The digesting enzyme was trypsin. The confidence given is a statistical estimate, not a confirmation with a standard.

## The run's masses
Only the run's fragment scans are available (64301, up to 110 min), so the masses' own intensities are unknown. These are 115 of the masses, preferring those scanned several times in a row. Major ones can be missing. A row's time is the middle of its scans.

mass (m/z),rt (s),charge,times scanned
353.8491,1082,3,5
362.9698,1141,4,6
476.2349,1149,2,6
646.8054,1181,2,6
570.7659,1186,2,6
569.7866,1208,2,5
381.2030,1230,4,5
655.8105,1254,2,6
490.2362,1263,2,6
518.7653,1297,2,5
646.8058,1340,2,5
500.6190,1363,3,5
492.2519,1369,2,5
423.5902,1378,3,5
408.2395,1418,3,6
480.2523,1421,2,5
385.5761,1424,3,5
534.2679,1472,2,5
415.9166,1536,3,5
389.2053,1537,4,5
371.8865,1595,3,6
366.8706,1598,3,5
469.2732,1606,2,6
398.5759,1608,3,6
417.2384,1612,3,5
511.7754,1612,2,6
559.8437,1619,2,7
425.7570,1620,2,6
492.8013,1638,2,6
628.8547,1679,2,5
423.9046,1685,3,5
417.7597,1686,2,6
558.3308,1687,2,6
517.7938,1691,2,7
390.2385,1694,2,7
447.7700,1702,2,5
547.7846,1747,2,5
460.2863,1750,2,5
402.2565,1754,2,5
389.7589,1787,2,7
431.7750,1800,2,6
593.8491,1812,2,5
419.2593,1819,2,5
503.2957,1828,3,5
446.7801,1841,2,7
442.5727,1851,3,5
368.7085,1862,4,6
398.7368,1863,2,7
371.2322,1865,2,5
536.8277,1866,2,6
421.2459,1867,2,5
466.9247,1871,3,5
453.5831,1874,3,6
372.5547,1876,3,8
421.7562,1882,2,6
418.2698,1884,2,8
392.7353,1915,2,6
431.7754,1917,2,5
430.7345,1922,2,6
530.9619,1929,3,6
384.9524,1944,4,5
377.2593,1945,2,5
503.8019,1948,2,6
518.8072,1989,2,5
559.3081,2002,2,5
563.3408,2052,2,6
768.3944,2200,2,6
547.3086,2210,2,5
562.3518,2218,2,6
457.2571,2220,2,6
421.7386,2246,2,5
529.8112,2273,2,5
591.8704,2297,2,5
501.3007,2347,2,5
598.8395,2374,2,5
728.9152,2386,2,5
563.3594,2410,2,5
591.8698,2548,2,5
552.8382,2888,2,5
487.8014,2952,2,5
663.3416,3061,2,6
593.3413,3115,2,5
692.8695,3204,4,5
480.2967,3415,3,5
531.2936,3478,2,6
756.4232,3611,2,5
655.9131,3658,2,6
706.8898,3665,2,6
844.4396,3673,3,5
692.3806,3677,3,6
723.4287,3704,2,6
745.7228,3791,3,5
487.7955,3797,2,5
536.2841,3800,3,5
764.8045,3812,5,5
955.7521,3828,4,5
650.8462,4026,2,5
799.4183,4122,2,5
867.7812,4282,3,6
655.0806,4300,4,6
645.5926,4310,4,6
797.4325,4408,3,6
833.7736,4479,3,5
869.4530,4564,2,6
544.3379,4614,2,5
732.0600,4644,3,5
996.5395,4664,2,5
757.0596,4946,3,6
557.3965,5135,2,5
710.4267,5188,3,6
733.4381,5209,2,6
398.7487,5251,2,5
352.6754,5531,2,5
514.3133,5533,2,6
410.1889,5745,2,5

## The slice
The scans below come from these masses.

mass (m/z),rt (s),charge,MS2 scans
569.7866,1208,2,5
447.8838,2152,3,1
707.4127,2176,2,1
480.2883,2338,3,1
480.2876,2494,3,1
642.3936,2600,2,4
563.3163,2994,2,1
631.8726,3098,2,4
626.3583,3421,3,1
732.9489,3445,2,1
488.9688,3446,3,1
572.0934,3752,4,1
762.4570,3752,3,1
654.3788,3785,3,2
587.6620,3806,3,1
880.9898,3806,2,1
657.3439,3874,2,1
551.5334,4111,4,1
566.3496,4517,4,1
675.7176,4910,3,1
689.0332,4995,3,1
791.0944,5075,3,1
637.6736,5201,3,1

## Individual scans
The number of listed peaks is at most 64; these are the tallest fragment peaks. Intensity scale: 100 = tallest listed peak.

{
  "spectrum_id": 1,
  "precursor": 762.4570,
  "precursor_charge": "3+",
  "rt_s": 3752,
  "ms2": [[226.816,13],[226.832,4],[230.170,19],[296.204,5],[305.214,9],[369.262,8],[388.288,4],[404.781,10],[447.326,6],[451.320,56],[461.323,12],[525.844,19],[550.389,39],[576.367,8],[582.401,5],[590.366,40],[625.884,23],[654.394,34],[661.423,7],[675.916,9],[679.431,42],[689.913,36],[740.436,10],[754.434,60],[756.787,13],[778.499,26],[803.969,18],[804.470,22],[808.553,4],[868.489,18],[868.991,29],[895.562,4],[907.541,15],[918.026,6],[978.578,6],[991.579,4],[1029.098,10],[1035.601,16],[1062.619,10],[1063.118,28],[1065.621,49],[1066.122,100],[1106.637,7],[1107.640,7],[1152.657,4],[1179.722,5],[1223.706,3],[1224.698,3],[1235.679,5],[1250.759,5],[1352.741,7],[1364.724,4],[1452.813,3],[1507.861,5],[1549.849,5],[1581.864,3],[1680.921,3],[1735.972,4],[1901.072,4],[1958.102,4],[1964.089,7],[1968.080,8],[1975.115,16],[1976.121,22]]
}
Assignments:
305.214	tag ion
369.262	b1++
404.781	b2++
451.320	y1
461.323	b3++
525.844	b4++
550.389	y2
590.366	b5++
625.884	b6++
654.394	b7++
661.423	y3-H2O
679.431	y3
689.913	b8++
754.434	b9++
756.787	parent-NH3+++
778.499	y4
803.969	b10++
804.470	b10++ M+1
808.553	b2
868.489	b11++
868.991	b11++ M+1
907.541	y5
918.026	b12++
978.578	y6
1035.601	y7
1106.637	y8
1107.640	y8 M+1
1179.722	b5
1235.679	y9
1250.759	b6
1364.724	y10
1507.861	b9
1735.972	b11
Possible peptides:
1. [+304.2071]-K[+304.2071]ALEEAGAEVEVK[+304.2071] (99%)

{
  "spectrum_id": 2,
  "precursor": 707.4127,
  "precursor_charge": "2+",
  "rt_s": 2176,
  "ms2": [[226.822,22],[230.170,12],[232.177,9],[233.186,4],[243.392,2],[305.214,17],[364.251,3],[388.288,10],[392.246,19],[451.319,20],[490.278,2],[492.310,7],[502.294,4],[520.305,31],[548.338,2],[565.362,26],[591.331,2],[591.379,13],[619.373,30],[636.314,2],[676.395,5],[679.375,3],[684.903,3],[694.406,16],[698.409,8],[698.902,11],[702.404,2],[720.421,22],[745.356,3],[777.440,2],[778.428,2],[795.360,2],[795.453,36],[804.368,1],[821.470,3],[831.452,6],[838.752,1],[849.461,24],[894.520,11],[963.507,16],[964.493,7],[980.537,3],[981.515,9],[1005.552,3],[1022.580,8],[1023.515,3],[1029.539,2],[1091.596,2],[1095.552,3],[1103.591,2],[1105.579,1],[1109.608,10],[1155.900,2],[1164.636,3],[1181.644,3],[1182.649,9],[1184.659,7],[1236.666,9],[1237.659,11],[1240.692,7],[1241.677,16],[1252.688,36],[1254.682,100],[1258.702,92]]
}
Assignments:
305.214	tag ion
364.251	a1
392.246	b1
451.319	y1
492.310	a2
502.294	b2-H2O
520.305	b2
548.338	y2-NH3
565.362	y2
591.379	a3
619.373	b3
676.395	y3-H2O
694.406	y3
698.409	parent-H2O++
698.902	parent-NH3++
702.404	b4-H2O
720.421	b4
777.440	y4-H2O
778.428	y4-NH3
795.453	y4
821.470	a5
831.452	b5-H2O
849.461	b5
894.520	y5
963.507	b6
1005.552	y6-NH3
1022.580	y6
Possible peptides:
1. [+304.2071]-SQVTENK[+304.2071] (99%)

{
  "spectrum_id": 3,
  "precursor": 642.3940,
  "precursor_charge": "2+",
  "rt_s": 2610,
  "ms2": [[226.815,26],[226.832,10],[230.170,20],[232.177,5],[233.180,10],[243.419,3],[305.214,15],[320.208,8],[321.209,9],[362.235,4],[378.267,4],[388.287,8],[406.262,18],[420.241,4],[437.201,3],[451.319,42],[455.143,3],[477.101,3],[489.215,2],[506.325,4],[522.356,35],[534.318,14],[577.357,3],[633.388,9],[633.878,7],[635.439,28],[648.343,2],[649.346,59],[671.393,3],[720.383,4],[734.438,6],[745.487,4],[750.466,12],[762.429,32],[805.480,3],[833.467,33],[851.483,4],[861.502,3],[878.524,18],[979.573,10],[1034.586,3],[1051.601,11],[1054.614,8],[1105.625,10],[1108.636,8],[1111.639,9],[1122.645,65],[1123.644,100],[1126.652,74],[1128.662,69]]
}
Assignments:
305.214	tag ion
362.235	b1
451.319	y1
506.325	a3
522.356	y2
534.318	b3
633.388	parent-H2O++
633.878	parent-NH3++
635.439	y3
649.346	b4
734.438	a5
750.466	y4
762.429	b5
833.467	b6
Possible peptides:
1. [+304.2071]-GATDLAK[+304.2071] (60%)

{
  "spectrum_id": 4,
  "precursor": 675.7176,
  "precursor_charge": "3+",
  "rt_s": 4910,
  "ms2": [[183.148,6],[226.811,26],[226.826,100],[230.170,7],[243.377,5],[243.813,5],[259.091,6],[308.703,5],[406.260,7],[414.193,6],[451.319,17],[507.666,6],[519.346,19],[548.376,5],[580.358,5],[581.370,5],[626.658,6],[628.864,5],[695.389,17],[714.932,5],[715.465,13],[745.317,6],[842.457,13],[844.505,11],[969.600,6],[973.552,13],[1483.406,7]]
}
Assignments:
406.260	b1
451.319	y1
519.346	b2
580.358	y2
695.389	y3
715.465	b4
842.457	y4
844.505	b5
973.552	b6
Possible peptides:
1. [+304.2071]-TLPVEEPLFDQ[+0.9840]K[+304.2071] (99%)

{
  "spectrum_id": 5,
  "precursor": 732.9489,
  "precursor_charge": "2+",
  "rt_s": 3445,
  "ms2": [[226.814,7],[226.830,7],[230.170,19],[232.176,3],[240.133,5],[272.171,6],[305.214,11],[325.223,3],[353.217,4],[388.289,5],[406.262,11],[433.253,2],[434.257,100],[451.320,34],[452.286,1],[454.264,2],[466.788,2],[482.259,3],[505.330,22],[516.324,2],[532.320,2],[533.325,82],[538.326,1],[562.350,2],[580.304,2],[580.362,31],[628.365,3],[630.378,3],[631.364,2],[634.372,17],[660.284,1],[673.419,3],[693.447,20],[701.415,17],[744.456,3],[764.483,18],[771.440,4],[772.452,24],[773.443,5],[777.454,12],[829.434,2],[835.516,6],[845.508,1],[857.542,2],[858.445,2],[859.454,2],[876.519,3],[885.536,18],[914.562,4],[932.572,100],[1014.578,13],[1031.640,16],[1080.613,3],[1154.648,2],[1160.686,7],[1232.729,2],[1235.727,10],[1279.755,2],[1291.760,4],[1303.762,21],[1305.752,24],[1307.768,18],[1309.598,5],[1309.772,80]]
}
Assignments:
240.133	internal PAA
305.214	tag ion
353.217	internal PAAI
406.262	a1
434.257	b1
451.320	y1
466.788	y6++
482.259	internal PAAIQ[+0.9840]
505.330	a2
516.324	y7++
533.325	b2
562.350	y2-H2O
580.362	y2
630.378	b3
673.419	a4
693.447	y3
701.415	b4
744.456	a5
764.483	y4
772.452	b5
835.516	y5
857.542	a6
885.536	b6
932.572	y6
1014.578	b7
1031.640	y7
Possible peptides:
1. [+304.2071]-EVPAAIQ[+0.9840]K[+304.2071] (99%)

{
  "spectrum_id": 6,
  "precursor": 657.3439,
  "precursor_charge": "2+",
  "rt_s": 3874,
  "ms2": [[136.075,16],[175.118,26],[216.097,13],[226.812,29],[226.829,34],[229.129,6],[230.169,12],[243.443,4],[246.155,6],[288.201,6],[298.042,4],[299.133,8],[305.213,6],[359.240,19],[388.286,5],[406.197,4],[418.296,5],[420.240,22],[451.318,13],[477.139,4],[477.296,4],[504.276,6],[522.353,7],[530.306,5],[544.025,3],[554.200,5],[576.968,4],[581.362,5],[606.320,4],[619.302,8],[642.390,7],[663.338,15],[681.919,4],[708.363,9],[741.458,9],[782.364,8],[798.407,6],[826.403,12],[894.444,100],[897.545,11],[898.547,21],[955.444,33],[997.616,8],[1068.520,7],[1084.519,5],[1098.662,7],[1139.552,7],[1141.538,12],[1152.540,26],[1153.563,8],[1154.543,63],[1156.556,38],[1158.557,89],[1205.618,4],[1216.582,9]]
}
Assignments:
136.075	Y immonium
175.118	y1
229.129	y2-NH3
246.155	y2
305.213	tag ion
359.240	y3
406.197	internal YEL
420.240	b1
606.320	b2
663.338	b3
708.363	y6
798.407	a4
826.403	b4
894.444	y7
955.444	b5
1068.520	b6
Possible peptides:
1. [+304.2071]-DWGYELAR (99%)

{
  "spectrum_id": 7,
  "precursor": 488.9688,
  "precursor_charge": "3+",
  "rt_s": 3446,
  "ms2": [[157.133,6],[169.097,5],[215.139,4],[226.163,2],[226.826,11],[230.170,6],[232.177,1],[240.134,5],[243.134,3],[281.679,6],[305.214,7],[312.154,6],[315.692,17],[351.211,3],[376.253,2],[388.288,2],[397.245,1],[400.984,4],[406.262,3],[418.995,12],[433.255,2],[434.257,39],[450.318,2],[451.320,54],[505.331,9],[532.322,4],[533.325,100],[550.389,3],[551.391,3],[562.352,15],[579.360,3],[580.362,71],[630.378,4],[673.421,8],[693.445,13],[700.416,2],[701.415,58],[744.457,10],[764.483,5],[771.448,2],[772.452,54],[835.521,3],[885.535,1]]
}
Same neutral mass as scan 5, at another charge and at about the same time. Shared peaks include that scan's b4, b5, b6, y1, y2, y3, y4 and y5.
Assignments:
169.097	internal PA
215.139	internal IQ[+0.9840]-CO
226.163	y1++
240.134	internal PAA
243.134	internal IQ[+0.9840]
305.214	tag ion
406.262	a1
434.257	b1
451.320	y1
505.331	a2
533.325	b2
562.352	y2-H2O
580.362	y2
630.378	b3
673.421	a4
693.445	y3
701.415	b4
744.457	a5
764.483	y4
772.452	b5
835.521	y5
885.535	b6
Possible peptides:
1. [+304.2071]-EVPAAIQ[+0.9840]K[+304.2071] (99%)

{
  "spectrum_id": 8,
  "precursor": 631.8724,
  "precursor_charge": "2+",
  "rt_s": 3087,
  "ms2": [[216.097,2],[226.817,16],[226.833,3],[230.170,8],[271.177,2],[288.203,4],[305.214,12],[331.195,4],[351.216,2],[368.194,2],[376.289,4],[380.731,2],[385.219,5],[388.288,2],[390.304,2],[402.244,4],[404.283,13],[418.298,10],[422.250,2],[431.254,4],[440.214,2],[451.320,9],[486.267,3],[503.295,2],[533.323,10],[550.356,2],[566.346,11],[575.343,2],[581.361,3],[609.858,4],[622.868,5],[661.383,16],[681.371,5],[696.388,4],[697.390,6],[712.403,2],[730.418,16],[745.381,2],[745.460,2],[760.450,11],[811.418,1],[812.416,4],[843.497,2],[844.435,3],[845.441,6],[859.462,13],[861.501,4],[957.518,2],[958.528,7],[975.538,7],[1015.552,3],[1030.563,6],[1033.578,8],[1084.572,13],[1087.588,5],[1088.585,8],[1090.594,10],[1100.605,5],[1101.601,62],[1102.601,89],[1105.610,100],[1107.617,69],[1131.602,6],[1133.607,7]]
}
Assignments:
271.177	y2-NH3
288.203	y2
305.214	tag ion
376.289	a1
385.219	y3-NH3
402.244	y3
404.283	b1
486.267	y4-NH3
503.295	y4
533.323	b2
622.868	parent-H2O++
661.383	b3
712.403	y6-H2O
730.418	y6
760.450	b4
843.497	b5-H2O
859.462	y7
861.501	b5
975.538	b6
Possible peptides:
1. [+304.2071]-VEQVTNLR (99%)

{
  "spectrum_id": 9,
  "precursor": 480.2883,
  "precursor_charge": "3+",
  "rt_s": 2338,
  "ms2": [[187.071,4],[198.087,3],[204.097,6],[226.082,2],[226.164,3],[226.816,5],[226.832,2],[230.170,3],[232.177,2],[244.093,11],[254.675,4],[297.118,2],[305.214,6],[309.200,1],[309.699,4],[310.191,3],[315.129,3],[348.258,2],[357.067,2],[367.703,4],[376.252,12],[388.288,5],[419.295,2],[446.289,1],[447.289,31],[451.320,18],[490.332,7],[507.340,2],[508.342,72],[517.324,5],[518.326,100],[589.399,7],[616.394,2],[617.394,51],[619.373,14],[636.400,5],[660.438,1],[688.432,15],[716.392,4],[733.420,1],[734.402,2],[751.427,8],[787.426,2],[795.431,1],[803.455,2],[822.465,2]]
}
Assignments:
187.071	internal AN[+0.9840]
226.164	y1++
244.093	internal N[+0.9840]Q
254.675	y2++
305.214	tag ion
310.191	y3-NH3++
315.129	internal AN[+0.9840]Q
348.258	a1
367.703	y4-NH3++
376.252	b1
419.295	a2
447.289	b2
451.320	y1
490.332	a3
508.342	y2
518.326	b3
589.399	a4
617.394	b4
619.373	y3-NH3
636.400	y3
660.438	a5
688.432	b5
733.420	y4-H2O
734.402	y4-NH3
751.427	y4
803.455	b6
822.465	y5
Possible peptides:
1. [+304.2071]-AAAVAN[+0.9840]QGK[+304.2071] (99%)

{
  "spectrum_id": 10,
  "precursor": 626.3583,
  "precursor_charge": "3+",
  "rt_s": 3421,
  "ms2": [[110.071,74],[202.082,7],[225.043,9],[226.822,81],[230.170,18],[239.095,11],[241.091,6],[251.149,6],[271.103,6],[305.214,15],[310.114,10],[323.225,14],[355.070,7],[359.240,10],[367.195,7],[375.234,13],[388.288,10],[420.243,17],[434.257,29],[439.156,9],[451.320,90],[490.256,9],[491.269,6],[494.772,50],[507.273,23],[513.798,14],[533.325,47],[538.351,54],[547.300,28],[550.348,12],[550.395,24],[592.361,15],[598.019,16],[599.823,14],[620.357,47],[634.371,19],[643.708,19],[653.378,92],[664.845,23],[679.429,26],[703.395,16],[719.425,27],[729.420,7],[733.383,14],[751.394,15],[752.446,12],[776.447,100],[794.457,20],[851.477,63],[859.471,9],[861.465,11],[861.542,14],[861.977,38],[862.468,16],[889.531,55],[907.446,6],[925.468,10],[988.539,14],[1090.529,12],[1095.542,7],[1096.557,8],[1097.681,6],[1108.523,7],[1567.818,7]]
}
Assignments:
110.071	H immonium
251.149	internal LH
305.214	tag ion
310.114	internal HGD
420.243	b1
439.156	internal HGDE
451.320	y1
494.772	y6++
507.273	b2
513.798	b7++
592.361	a3
599.823	b9++
620.357	b3
679.429	y3
719.425	b4
729.420	y11++
776.447	b5
794.457	y4
851.477	y5
889.531	b6
988.539	y6
Possible peptides:
1. [+304.2071]-DSIVGLHGDEVK[+304.2071] (99%)

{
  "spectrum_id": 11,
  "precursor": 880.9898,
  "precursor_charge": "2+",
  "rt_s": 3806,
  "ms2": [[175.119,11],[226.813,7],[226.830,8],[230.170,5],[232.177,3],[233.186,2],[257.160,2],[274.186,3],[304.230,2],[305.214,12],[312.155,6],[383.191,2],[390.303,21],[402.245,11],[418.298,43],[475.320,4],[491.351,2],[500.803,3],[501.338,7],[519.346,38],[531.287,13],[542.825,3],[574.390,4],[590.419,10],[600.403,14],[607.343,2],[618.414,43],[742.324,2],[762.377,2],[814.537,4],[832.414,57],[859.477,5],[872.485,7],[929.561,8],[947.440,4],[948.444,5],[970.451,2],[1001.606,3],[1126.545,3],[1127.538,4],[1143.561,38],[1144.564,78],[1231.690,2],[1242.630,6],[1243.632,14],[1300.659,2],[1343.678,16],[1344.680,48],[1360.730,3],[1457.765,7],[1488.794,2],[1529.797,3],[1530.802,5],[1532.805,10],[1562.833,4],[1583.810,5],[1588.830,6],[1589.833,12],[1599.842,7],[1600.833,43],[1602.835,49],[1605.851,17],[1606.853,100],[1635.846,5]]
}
Assignments:
175.119	y1
257.160	y2-NH3
274.186	y2
305.214	tag ion
312.155	internal PVD
383.191	internal PVDA
390.303	a1
402.245	y3
418.298	b1
491.351	a2
501.338	b2-H2O
519.346	b2
531.287	y4
590.419	a3
600.403	b3-H2O
618.414	b3
814.537	b5
832.414	y7
929.561	b6
947.440	y8
1126.545	y10-NH3
1143.561	y10
1242.630	y11
1343.678	y12
Possible peptides:
1. [+304.2071]-ITVPVDATEEQVR (99%)

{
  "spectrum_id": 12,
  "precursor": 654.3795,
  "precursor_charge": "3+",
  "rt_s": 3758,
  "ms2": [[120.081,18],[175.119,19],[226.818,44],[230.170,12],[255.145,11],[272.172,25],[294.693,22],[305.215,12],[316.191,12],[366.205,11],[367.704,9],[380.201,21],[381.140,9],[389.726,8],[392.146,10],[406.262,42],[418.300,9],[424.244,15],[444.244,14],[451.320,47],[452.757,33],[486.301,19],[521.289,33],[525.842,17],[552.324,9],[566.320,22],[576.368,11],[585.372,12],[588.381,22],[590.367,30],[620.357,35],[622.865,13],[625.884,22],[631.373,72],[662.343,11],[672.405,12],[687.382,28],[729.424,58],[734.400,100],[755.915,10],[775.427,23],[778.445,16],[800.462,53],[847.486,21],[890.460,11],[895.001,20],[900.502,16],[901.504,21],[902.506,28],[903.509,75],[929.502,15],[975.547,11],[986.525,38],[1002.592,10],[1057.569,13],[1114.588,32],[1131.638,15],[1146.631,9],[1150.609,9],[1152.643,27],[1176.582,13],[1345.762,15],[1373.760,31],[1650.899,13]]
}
Assignments:
294.693	y2++
305.215	tag ion
418.300	b1
451.320	y1
566.320	b7++
588.381	y2
622.865	b8++
687.382	b9++
755.915	b10++
1002.592	b6
1131.638	b7
1345.762	a9
1373.760	b9
Possible peptides:
1. [+304.2071]-LRAEVEELEHK[+304.2071] (95%)
Probably co-isolated: [+304.2071]-SEVNLGAGEAGSVTIPR [z=3] - y1 175.119, y2 272.172, y4 486.301, b2 521.289, y5 585.372, b3 620.357, y6 672.405, y7 729.424, b4 734.400, y8 800.462, b5 847.486, y9 929.502, b7 975.547, y10 986.525, y11 1057.569, y12 1114.588

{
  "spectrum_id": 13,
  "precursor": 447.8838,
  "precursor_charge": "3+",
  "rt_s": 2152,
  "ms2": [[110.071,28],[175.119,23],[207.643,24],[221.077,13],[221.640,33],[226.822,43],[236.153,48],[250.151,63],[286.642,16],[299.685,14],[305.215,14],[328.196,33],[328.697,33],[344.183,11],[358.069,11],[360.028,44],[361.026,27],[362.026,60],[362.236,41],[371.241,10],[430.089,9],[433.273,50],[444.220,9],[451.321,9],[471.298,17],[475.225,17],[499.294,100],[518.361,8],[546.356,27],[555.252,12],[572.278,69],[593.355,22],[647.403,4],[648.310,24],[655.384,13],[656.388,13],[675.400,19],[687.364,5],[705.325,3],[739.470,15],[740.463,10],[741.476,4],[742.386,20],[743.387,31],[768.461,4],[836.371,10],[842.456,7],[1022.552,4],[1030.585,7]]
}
Assignments:
110.071	H immonium
175.119	y1
221.640	b1++
250.151	b2++
305.215	tag ion
344.183	b4++
444.220	y4-CH4SO
471.298	a2
499.294	b2
648.310	y6-CH4SO
836.371	y8-CH4SO
Possible peptides:
1. [+304.2071]-HGMGFEGM[+15.9949]R (90%)

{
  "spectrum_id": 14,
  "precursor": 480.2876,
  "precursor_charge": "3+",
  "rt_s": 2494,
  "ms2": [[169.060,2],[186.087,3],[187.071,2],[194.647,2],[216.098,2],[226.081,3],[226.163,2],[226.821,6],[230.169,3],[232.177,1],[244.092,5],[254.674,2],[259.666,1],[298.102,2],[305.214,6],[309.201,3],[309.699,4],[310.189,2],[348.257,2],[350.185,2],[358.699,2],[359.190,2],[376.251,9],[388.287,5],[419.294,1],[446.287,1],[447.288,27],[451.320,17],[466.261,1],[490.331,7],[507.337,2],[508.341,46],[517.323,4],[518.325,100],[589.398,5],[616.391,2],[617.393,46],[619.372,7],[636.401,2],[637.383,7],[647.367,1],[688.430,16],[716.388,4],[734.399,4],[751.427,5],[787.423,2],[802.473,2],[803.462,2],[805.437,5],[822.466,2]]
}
The same precursor as scan 9, but 3 min later. A modification may sit on another residue here, which would move the fragments between the two sites. Shared peaks include scan 9's b4, b5, y1, y1++, y2, y2++, y4 and y5.
Assignments:
186.087	internal AN
187.071	internal Q[+0.9840]G
216.098	internal NQ[+0.9840]-CO
226.163	y1++
244.092	internal NQ[+0.9840]
254.674	y2++
305.214	tag ion
348.257	a1
376.251	b1
419.294	a2
447.288	b2
451.320	y1
490.331	a3
508.341	y2
518.325	b3
589.398	a4
617.393	b4
619.372	y3-H2O
637.383	y3
688.430	b5
734.399	y4-NH3
751.427	y4
802.473	b6
805.437	y5-NH3
822.466	y5
Possible peptides:
1. [+304.2071]-AAAVANQ[+0.9840]GK[+304.2071] (98%)

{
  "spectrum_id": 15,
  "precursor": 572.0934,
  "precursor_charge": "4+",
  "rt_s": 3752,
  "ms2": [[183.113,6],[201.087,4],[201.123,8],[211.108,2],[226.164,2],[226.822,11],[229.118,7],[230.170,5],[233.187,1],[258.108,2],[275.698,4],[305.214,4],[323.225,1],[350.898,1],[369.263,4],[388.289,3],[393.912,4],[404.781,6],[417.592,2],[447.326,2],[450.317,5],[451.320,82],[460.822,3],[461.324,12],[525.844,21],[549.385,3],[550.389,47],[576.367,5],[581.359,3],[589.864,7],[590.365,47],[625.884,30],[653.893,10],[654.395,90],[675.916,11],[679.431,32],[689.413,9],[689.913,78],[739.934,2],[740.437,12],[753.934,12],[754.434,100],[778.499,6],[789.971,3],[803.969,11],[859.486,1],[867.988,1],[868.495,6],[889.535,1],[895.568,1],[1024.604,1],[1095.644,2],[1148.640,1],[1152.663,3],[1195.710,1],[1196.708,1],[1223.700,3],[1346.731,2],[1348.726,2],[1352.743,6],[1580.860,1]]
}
Same neutral mass as scan 1, in a different charge state and at about the same time. The peaks in common include scan 1's b8++, b9++, b10++, b11++, y1, y2, y3 and y4.
Assignments:
201.087	internal EA
201.123	internal EV-CO
211.108	internal EV-H2O
226.164	y1++
229.118	internal EV
258.108	internal EAG
275.698	y2++
305.214	tag ion
369.263	b1++
404.781	b2++
451.320	y1
461.324	b3++
525.844	b4++
550.389	y2
581.359	b5-H2O++
590.365	b5++
625.884	b6++
654.395	b7++
679.431	y3
689.913	b8++
754.434	b9++
778.499	y4
803.969	b10++
859.486	b11-H2O++
868.495	b11++
889.535	y5-H2O
Possible peptides:
1. [+304.2071]-K[+304.2071]ALEEAGAEVEVK[+304.2071] (99%)

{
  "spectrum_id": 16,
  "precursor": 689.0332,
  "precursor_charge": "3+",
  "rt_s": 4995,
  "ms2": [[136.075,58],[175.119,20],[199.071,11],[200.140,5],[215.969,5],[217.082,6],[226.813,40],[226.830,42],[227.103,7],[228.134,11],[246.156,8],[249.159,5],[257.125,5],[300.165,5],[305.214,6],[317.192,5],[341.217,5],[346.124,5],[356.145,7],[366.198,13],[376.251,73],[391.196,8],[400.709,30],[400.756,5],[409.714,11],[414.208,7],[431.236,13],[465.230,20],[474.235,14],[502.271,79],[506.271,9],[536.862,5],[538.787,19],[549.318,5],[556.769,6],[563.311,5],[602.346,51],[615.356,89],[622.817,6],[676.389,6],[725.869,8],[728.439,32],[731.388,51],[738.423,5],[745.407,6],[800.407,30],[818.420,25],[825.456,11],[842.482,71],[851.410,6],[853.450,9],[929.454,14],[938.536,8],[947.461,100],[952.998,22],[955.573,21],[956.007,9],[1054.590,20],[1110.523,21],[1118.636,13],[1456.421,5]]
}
Assignments:
136.075	Y immonium
175.119	y1
199.071	internal ES-H2O
200.140	internal LN-CO
217.082	internal ES
227.103	internal PE
228.134	internal LN
246.156	y2
257.125	internal ANA
300.165	y3-NH3
305.214	tag ion
317.192	y3
341.217	internal LNL
346.124	internal EES
356.145	internal PEE
376.251	b1
391.196	internal YLN
414.208	y4-NH3
431.236	y4
502.271	y5
602.346	b3
615.356	y6
728.439	y7
731.388	b4
800.407	b5-H2O
818.420	b5
825.456	y8-NH3
842.482	y8
929.454	b6-H2O
938.536	y9-NH3
947.461	b6
955.573	y9
1110.523	b7
1118.636	y10
Possible peptides:
1. [+304.2071]-APEESEYLNLIANAAR (99%)

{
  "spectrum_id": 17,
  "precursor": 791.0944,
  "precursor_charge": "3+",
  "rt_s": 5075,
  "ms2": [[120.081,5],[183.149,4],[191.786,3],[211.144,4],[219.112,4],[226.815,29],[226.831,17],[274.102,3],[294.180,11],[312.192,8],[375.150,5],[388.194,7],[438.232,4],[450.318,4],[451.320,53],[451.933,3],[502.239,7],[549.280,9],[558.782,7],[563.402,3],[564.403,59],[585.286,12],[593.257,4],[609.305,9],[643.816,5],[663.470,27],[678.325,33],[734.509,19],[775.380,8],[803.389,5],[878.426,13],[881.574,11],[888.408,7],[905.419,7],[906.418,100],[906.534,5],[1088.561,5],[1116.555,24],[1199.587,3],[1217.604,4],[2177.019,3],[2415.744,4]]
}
Assignments:
120.081	F immonium
183.149	internal PL-CO
211.144	internal PL
219.112	internal FA
274.102	internal SGE
294.180	internal PLT-H2O
312.192	internal PLT
375.150	internal TSGE
451.320	y1
549.280	b2
564.403	y2
585.286	internal PLTSGE
663.470	y3
678.325	b3
734.509	y4
775.380	b4
878.426	a5
881.574	y5
888.408	b5-H2O
906.418	b5
1088.561	a7
1116.555	b7
1199.587	b8-H2O
1217.604	b8
Possible peptides:
1. [+304.2071]-EDEPMPLTSGEFAVLK[+304.2071] (99%)

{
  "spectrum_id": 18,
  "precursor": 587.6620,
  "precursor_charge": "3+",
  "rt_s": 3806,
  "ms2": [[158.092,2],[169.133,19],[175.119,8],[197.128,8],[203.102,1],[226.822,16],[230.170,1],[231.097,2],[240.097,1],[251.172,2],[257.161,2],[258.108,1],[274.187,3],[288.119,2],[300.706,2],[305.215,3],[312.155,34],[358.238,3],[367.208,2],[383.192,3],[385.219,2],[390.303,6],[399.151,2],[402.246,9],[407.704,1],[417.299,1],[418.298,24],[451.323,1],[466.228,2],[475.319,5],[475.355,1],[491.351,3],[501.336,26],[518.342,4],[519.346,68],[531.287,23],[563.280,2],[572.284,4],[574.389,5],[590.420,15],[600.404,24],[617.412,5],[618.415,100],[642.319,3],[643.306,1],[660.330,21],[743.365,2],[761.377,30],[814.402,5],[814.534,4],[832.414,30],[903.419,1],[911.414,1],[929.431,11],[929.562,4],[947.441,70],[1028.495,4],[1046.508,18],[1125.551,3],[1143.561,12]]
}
The same neutral mass as scan 11, in a different charge state and at about the same time. Shared peaks include scan 11's b6, y1, y2, y3, y4, y7, y8 and y10.
Assignments:
158.092	y1-NH3
169.133	internal VP-CO
175.119	y1
197.128	internal VP
203.102	internal TE-CO
231.097	internal TE
240.097	internal EQ-H2O
257.161	y2-NH3
258.108	internal EQ
274.187	y2
288.119	internal DAT
305.215	tag ion
312.155	internal PVD
383.192	internal PVDA
385.219	y3-NH3
390.303	a1
402.246	y3
407.704	y7-H2O++
418.298	b1
491.351	a2
501.336	b2-H2O
519.346	b2
531.287	y4
563.280	y10-H2O++
572.284	y10++
590.420	a3
600.404	b3-H2O
618.415	b3
642.319	y5-H2O
643.306	y5-NH3
660.330	y5
743.365	y6-H2O
761.377	y6
814.402	y7-H2O
814.534	b5
832.414	y7
929.431	y8-H2O
929.562	b6
947.441	y8
1028.495	y9-H2O
1046.508	y9
1125.551	y10-H2O
1143.561	y10
Possible peptides:
1. [+304.2071]-ITVPVDATEEQVR (99%)

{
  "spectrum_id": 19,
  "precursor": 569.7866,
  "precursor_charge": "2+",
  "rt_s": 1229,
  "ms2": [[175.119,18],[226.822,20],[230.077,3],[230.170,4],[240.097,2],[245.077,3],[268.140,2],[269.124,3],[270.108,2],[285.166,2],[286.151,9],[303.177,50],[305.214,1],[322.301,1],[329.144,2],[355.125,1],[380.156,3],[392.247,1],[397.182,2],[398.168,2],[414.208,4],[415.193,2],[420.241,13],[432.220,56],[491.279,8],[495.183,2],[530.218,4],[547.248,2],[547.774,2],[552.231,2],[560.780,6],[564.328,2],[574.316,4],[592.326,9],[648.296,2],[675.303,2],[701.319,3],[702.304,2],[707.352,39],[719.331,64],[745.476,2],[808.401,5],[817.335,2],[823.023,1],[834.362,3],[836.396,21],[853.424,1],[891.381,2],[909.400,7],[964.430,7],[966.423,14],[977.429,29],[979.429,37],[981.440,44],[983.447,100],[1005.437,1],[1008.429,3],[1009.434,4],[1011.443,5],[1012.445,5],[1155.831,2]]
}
Assignments:
175.119	y1
245.077	internal DE
285.166	y2-H2O
286.151	y2-NH3
303.177	y2
305.214	tag ion
392.247	a1
414.208	y3-H2O
415.193	y3-NH3
420.241	b1
432.220	y3
491.279	b2
530.218	y4-NH3
547.248	y4
560.780	parent-H2O++
564.328	a3
574.316	b3-H2O
592.326	b3
648.296	y5
701.319	y6-H2O
702.304	y6-NH3
707.352	b4
719.331	y6
808.401	a5
836.396	b5
Possible peptides:
1. [+304.2071]-DATDEQR (99%)

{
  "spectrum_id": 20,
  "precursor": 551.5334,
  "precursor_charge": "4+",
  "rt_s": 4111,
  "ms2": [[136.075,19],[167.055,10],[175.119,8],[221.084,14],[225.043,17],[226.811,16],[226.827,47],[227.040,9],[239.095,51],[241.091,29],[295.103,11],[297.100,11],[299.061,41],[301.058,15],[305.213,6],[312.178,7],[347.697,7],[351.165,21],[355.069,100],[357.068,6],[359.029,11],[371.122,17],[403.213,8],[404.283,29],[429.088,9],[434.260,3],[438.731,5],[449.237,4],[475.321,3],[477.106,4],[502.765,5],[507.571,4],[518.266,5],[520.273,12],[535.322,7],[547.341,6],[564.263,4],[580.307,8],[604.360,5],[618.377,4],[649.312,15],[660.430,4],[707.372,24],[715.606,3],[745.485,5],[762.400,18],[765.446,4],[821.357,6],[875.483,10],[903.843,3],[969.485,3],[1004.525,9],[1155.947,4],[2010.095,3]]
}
Assignments:
136.075	Y immonium
175.119	y1
305.213	tag ion
312.178	y2
404.283	b1
449.237	y3
502.765	y8++
520.273	y4
535.322	b2
649.312	y5
707.372	b4
762.400	y6
875.483	y7
1004.525	y8
Possible peptides:
1. [+304.2071]-VMGDYTDIEIIEAHHR (99%)

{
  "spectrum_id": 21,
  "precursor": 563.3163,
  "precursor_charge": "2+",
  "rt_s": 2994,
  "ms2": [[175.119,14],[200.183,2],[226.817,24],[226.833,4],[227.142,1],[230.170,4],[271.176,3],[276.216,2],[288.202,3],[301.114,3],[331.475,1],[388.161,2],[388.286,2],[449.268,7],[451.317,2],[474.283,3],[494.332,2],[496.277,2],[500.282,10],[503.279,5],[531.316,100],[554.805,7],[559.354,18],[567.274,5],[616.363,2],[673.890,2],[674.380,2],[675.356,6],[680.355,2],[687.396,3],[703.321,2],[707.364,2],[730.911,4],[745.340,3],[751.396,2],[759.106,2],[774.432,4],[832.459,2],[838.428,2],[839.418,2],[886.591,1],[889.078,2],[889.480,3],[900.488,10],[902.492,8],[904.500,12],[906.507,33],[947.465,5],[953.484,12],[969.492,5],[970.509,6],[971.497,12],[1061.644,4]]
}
Assignments:
175.119	y1
271.176	y2-NH3
288.202	y2
503.279	b2-CH4SO
531.316	parent-CH4SO++
554.805	parent-NH3++
559.354	y5
567.274	b2
616.363	b3-CH4SO
674.380	y6
680.355	b3
687.396	b4-CH4SO
751.396	b4
774.432	b5-CH4SO
838.428	b5
Possible peptides:
1. [+304.2071]-M[+15.9949]DLASLR (99%)

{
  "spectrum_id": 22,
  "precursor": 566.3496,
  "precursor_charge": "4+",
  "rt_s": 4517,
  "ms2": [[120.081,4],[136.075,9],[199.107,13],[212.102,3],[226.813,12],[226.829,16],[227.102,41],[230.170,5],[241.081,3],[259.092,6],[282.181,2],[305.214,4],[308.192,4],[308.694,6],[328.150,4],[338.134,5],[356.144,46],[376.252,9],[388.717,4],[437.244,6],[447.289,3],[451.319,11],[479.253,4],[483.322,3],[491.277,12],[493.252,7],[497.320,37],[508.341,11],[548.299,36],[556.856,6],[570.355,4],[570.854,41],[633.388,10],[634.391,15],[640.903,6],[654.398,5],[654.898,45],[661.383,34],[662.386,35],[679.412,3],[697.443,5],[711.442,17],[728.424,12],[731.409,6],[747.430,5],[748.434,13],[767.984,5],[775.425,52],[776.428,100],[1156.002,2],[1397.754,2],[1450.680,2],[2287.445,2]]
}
Assignments:
120.081	F immonium
136.075	Y immonium
282.181	internal PAI
305.214	tag ion
376.252	b1
447.289	b2
451.319	y1
497.320	b4++
508.341	y2
570.854	b5++
654.898	b7++
711.442	b8++
728.424	y4
767.984	b9++
Possible peptides:
1. [+304.2071]-AANK[+304.2071]FPAIIYGGK[+304.2071] (99%)

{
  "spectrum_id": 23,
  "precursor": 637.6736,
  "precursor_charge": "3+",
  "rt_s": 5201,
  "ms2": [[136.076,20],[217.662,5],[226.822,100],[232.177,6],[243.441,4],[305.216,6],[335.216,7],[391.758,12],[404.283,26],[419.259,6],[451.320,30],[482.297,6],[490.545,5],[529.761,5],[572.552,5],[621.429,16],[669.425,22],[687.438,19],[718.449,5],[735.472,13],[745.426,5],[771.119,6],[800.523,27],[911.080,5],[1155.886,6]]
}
Assignments: no ion series assigned
Possible peptides: unidentified

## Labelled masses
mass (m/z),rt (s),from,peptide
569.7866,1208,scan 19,[+304.2071]-DATDEQR
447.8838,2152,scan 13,[+304.2071]-HGMGFEGM[+15.9949]R
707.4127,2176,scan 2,[+304.2071]-SQVTENK[+304.2071]
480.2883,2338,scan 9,[+304.2071]-AAAVAN[+0.9840]QGK[+304.2071]
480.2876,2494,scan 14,[+304.2071]-AAAVANQ[+0.9840]GK[+304.2071]
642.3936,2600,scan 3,[+304.2071]-GATDLAK[+304.2071] (uncertain)
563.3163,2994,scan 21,[+304.2071]-M[+15.9949]DLASLR
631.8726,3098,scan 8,[+304.2071]-VEQVTNLR
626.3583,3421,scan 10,[+304.2071]-DSIVGLHGDEVK[+304.2071]
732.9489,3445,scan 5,[+304.2071]-EVPAAIQ[+0.9840]K[+304.2071]
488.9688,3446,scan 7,[+304.2071]-EVPAAIQ[+0.9840]K[+304.2071]
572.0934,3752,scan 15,[+304.2071]-K[+304.2071]ALEEAGAEVEVK[+304.2071]
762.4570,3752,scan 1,[+304.2071]-K[+304.2071]ALEEAGAEVEVK[+304.2071]
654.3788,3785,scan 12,[+304.2071]-LRAEVEELEHK[+304.2071]
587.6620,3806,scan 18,[+304.2071]-ITVPVDATEEQVR
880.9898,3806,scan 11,[+304.2071]-ITVPVDATEEQVR
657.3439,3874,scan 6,[+304.2071]-DWGYELAR
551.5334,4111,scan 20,[+304.2071]-VMGDYTDIEIIEAHHR
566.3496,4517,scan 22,[+304.2071]-AANK[+304.2071]FPAIIYGGK[+304.2071]
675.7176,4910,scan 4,[+304.2071]-TLPVEEPLFDQ[+0.9840]K[+304.2071]
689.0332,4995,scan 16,[+304.2071]-APEESEYLNLIANAAR
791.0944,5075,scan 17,[+304.2071]-EDEPMPLTSGEFAVLK[+304.2071]
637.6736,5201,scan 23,unlabelled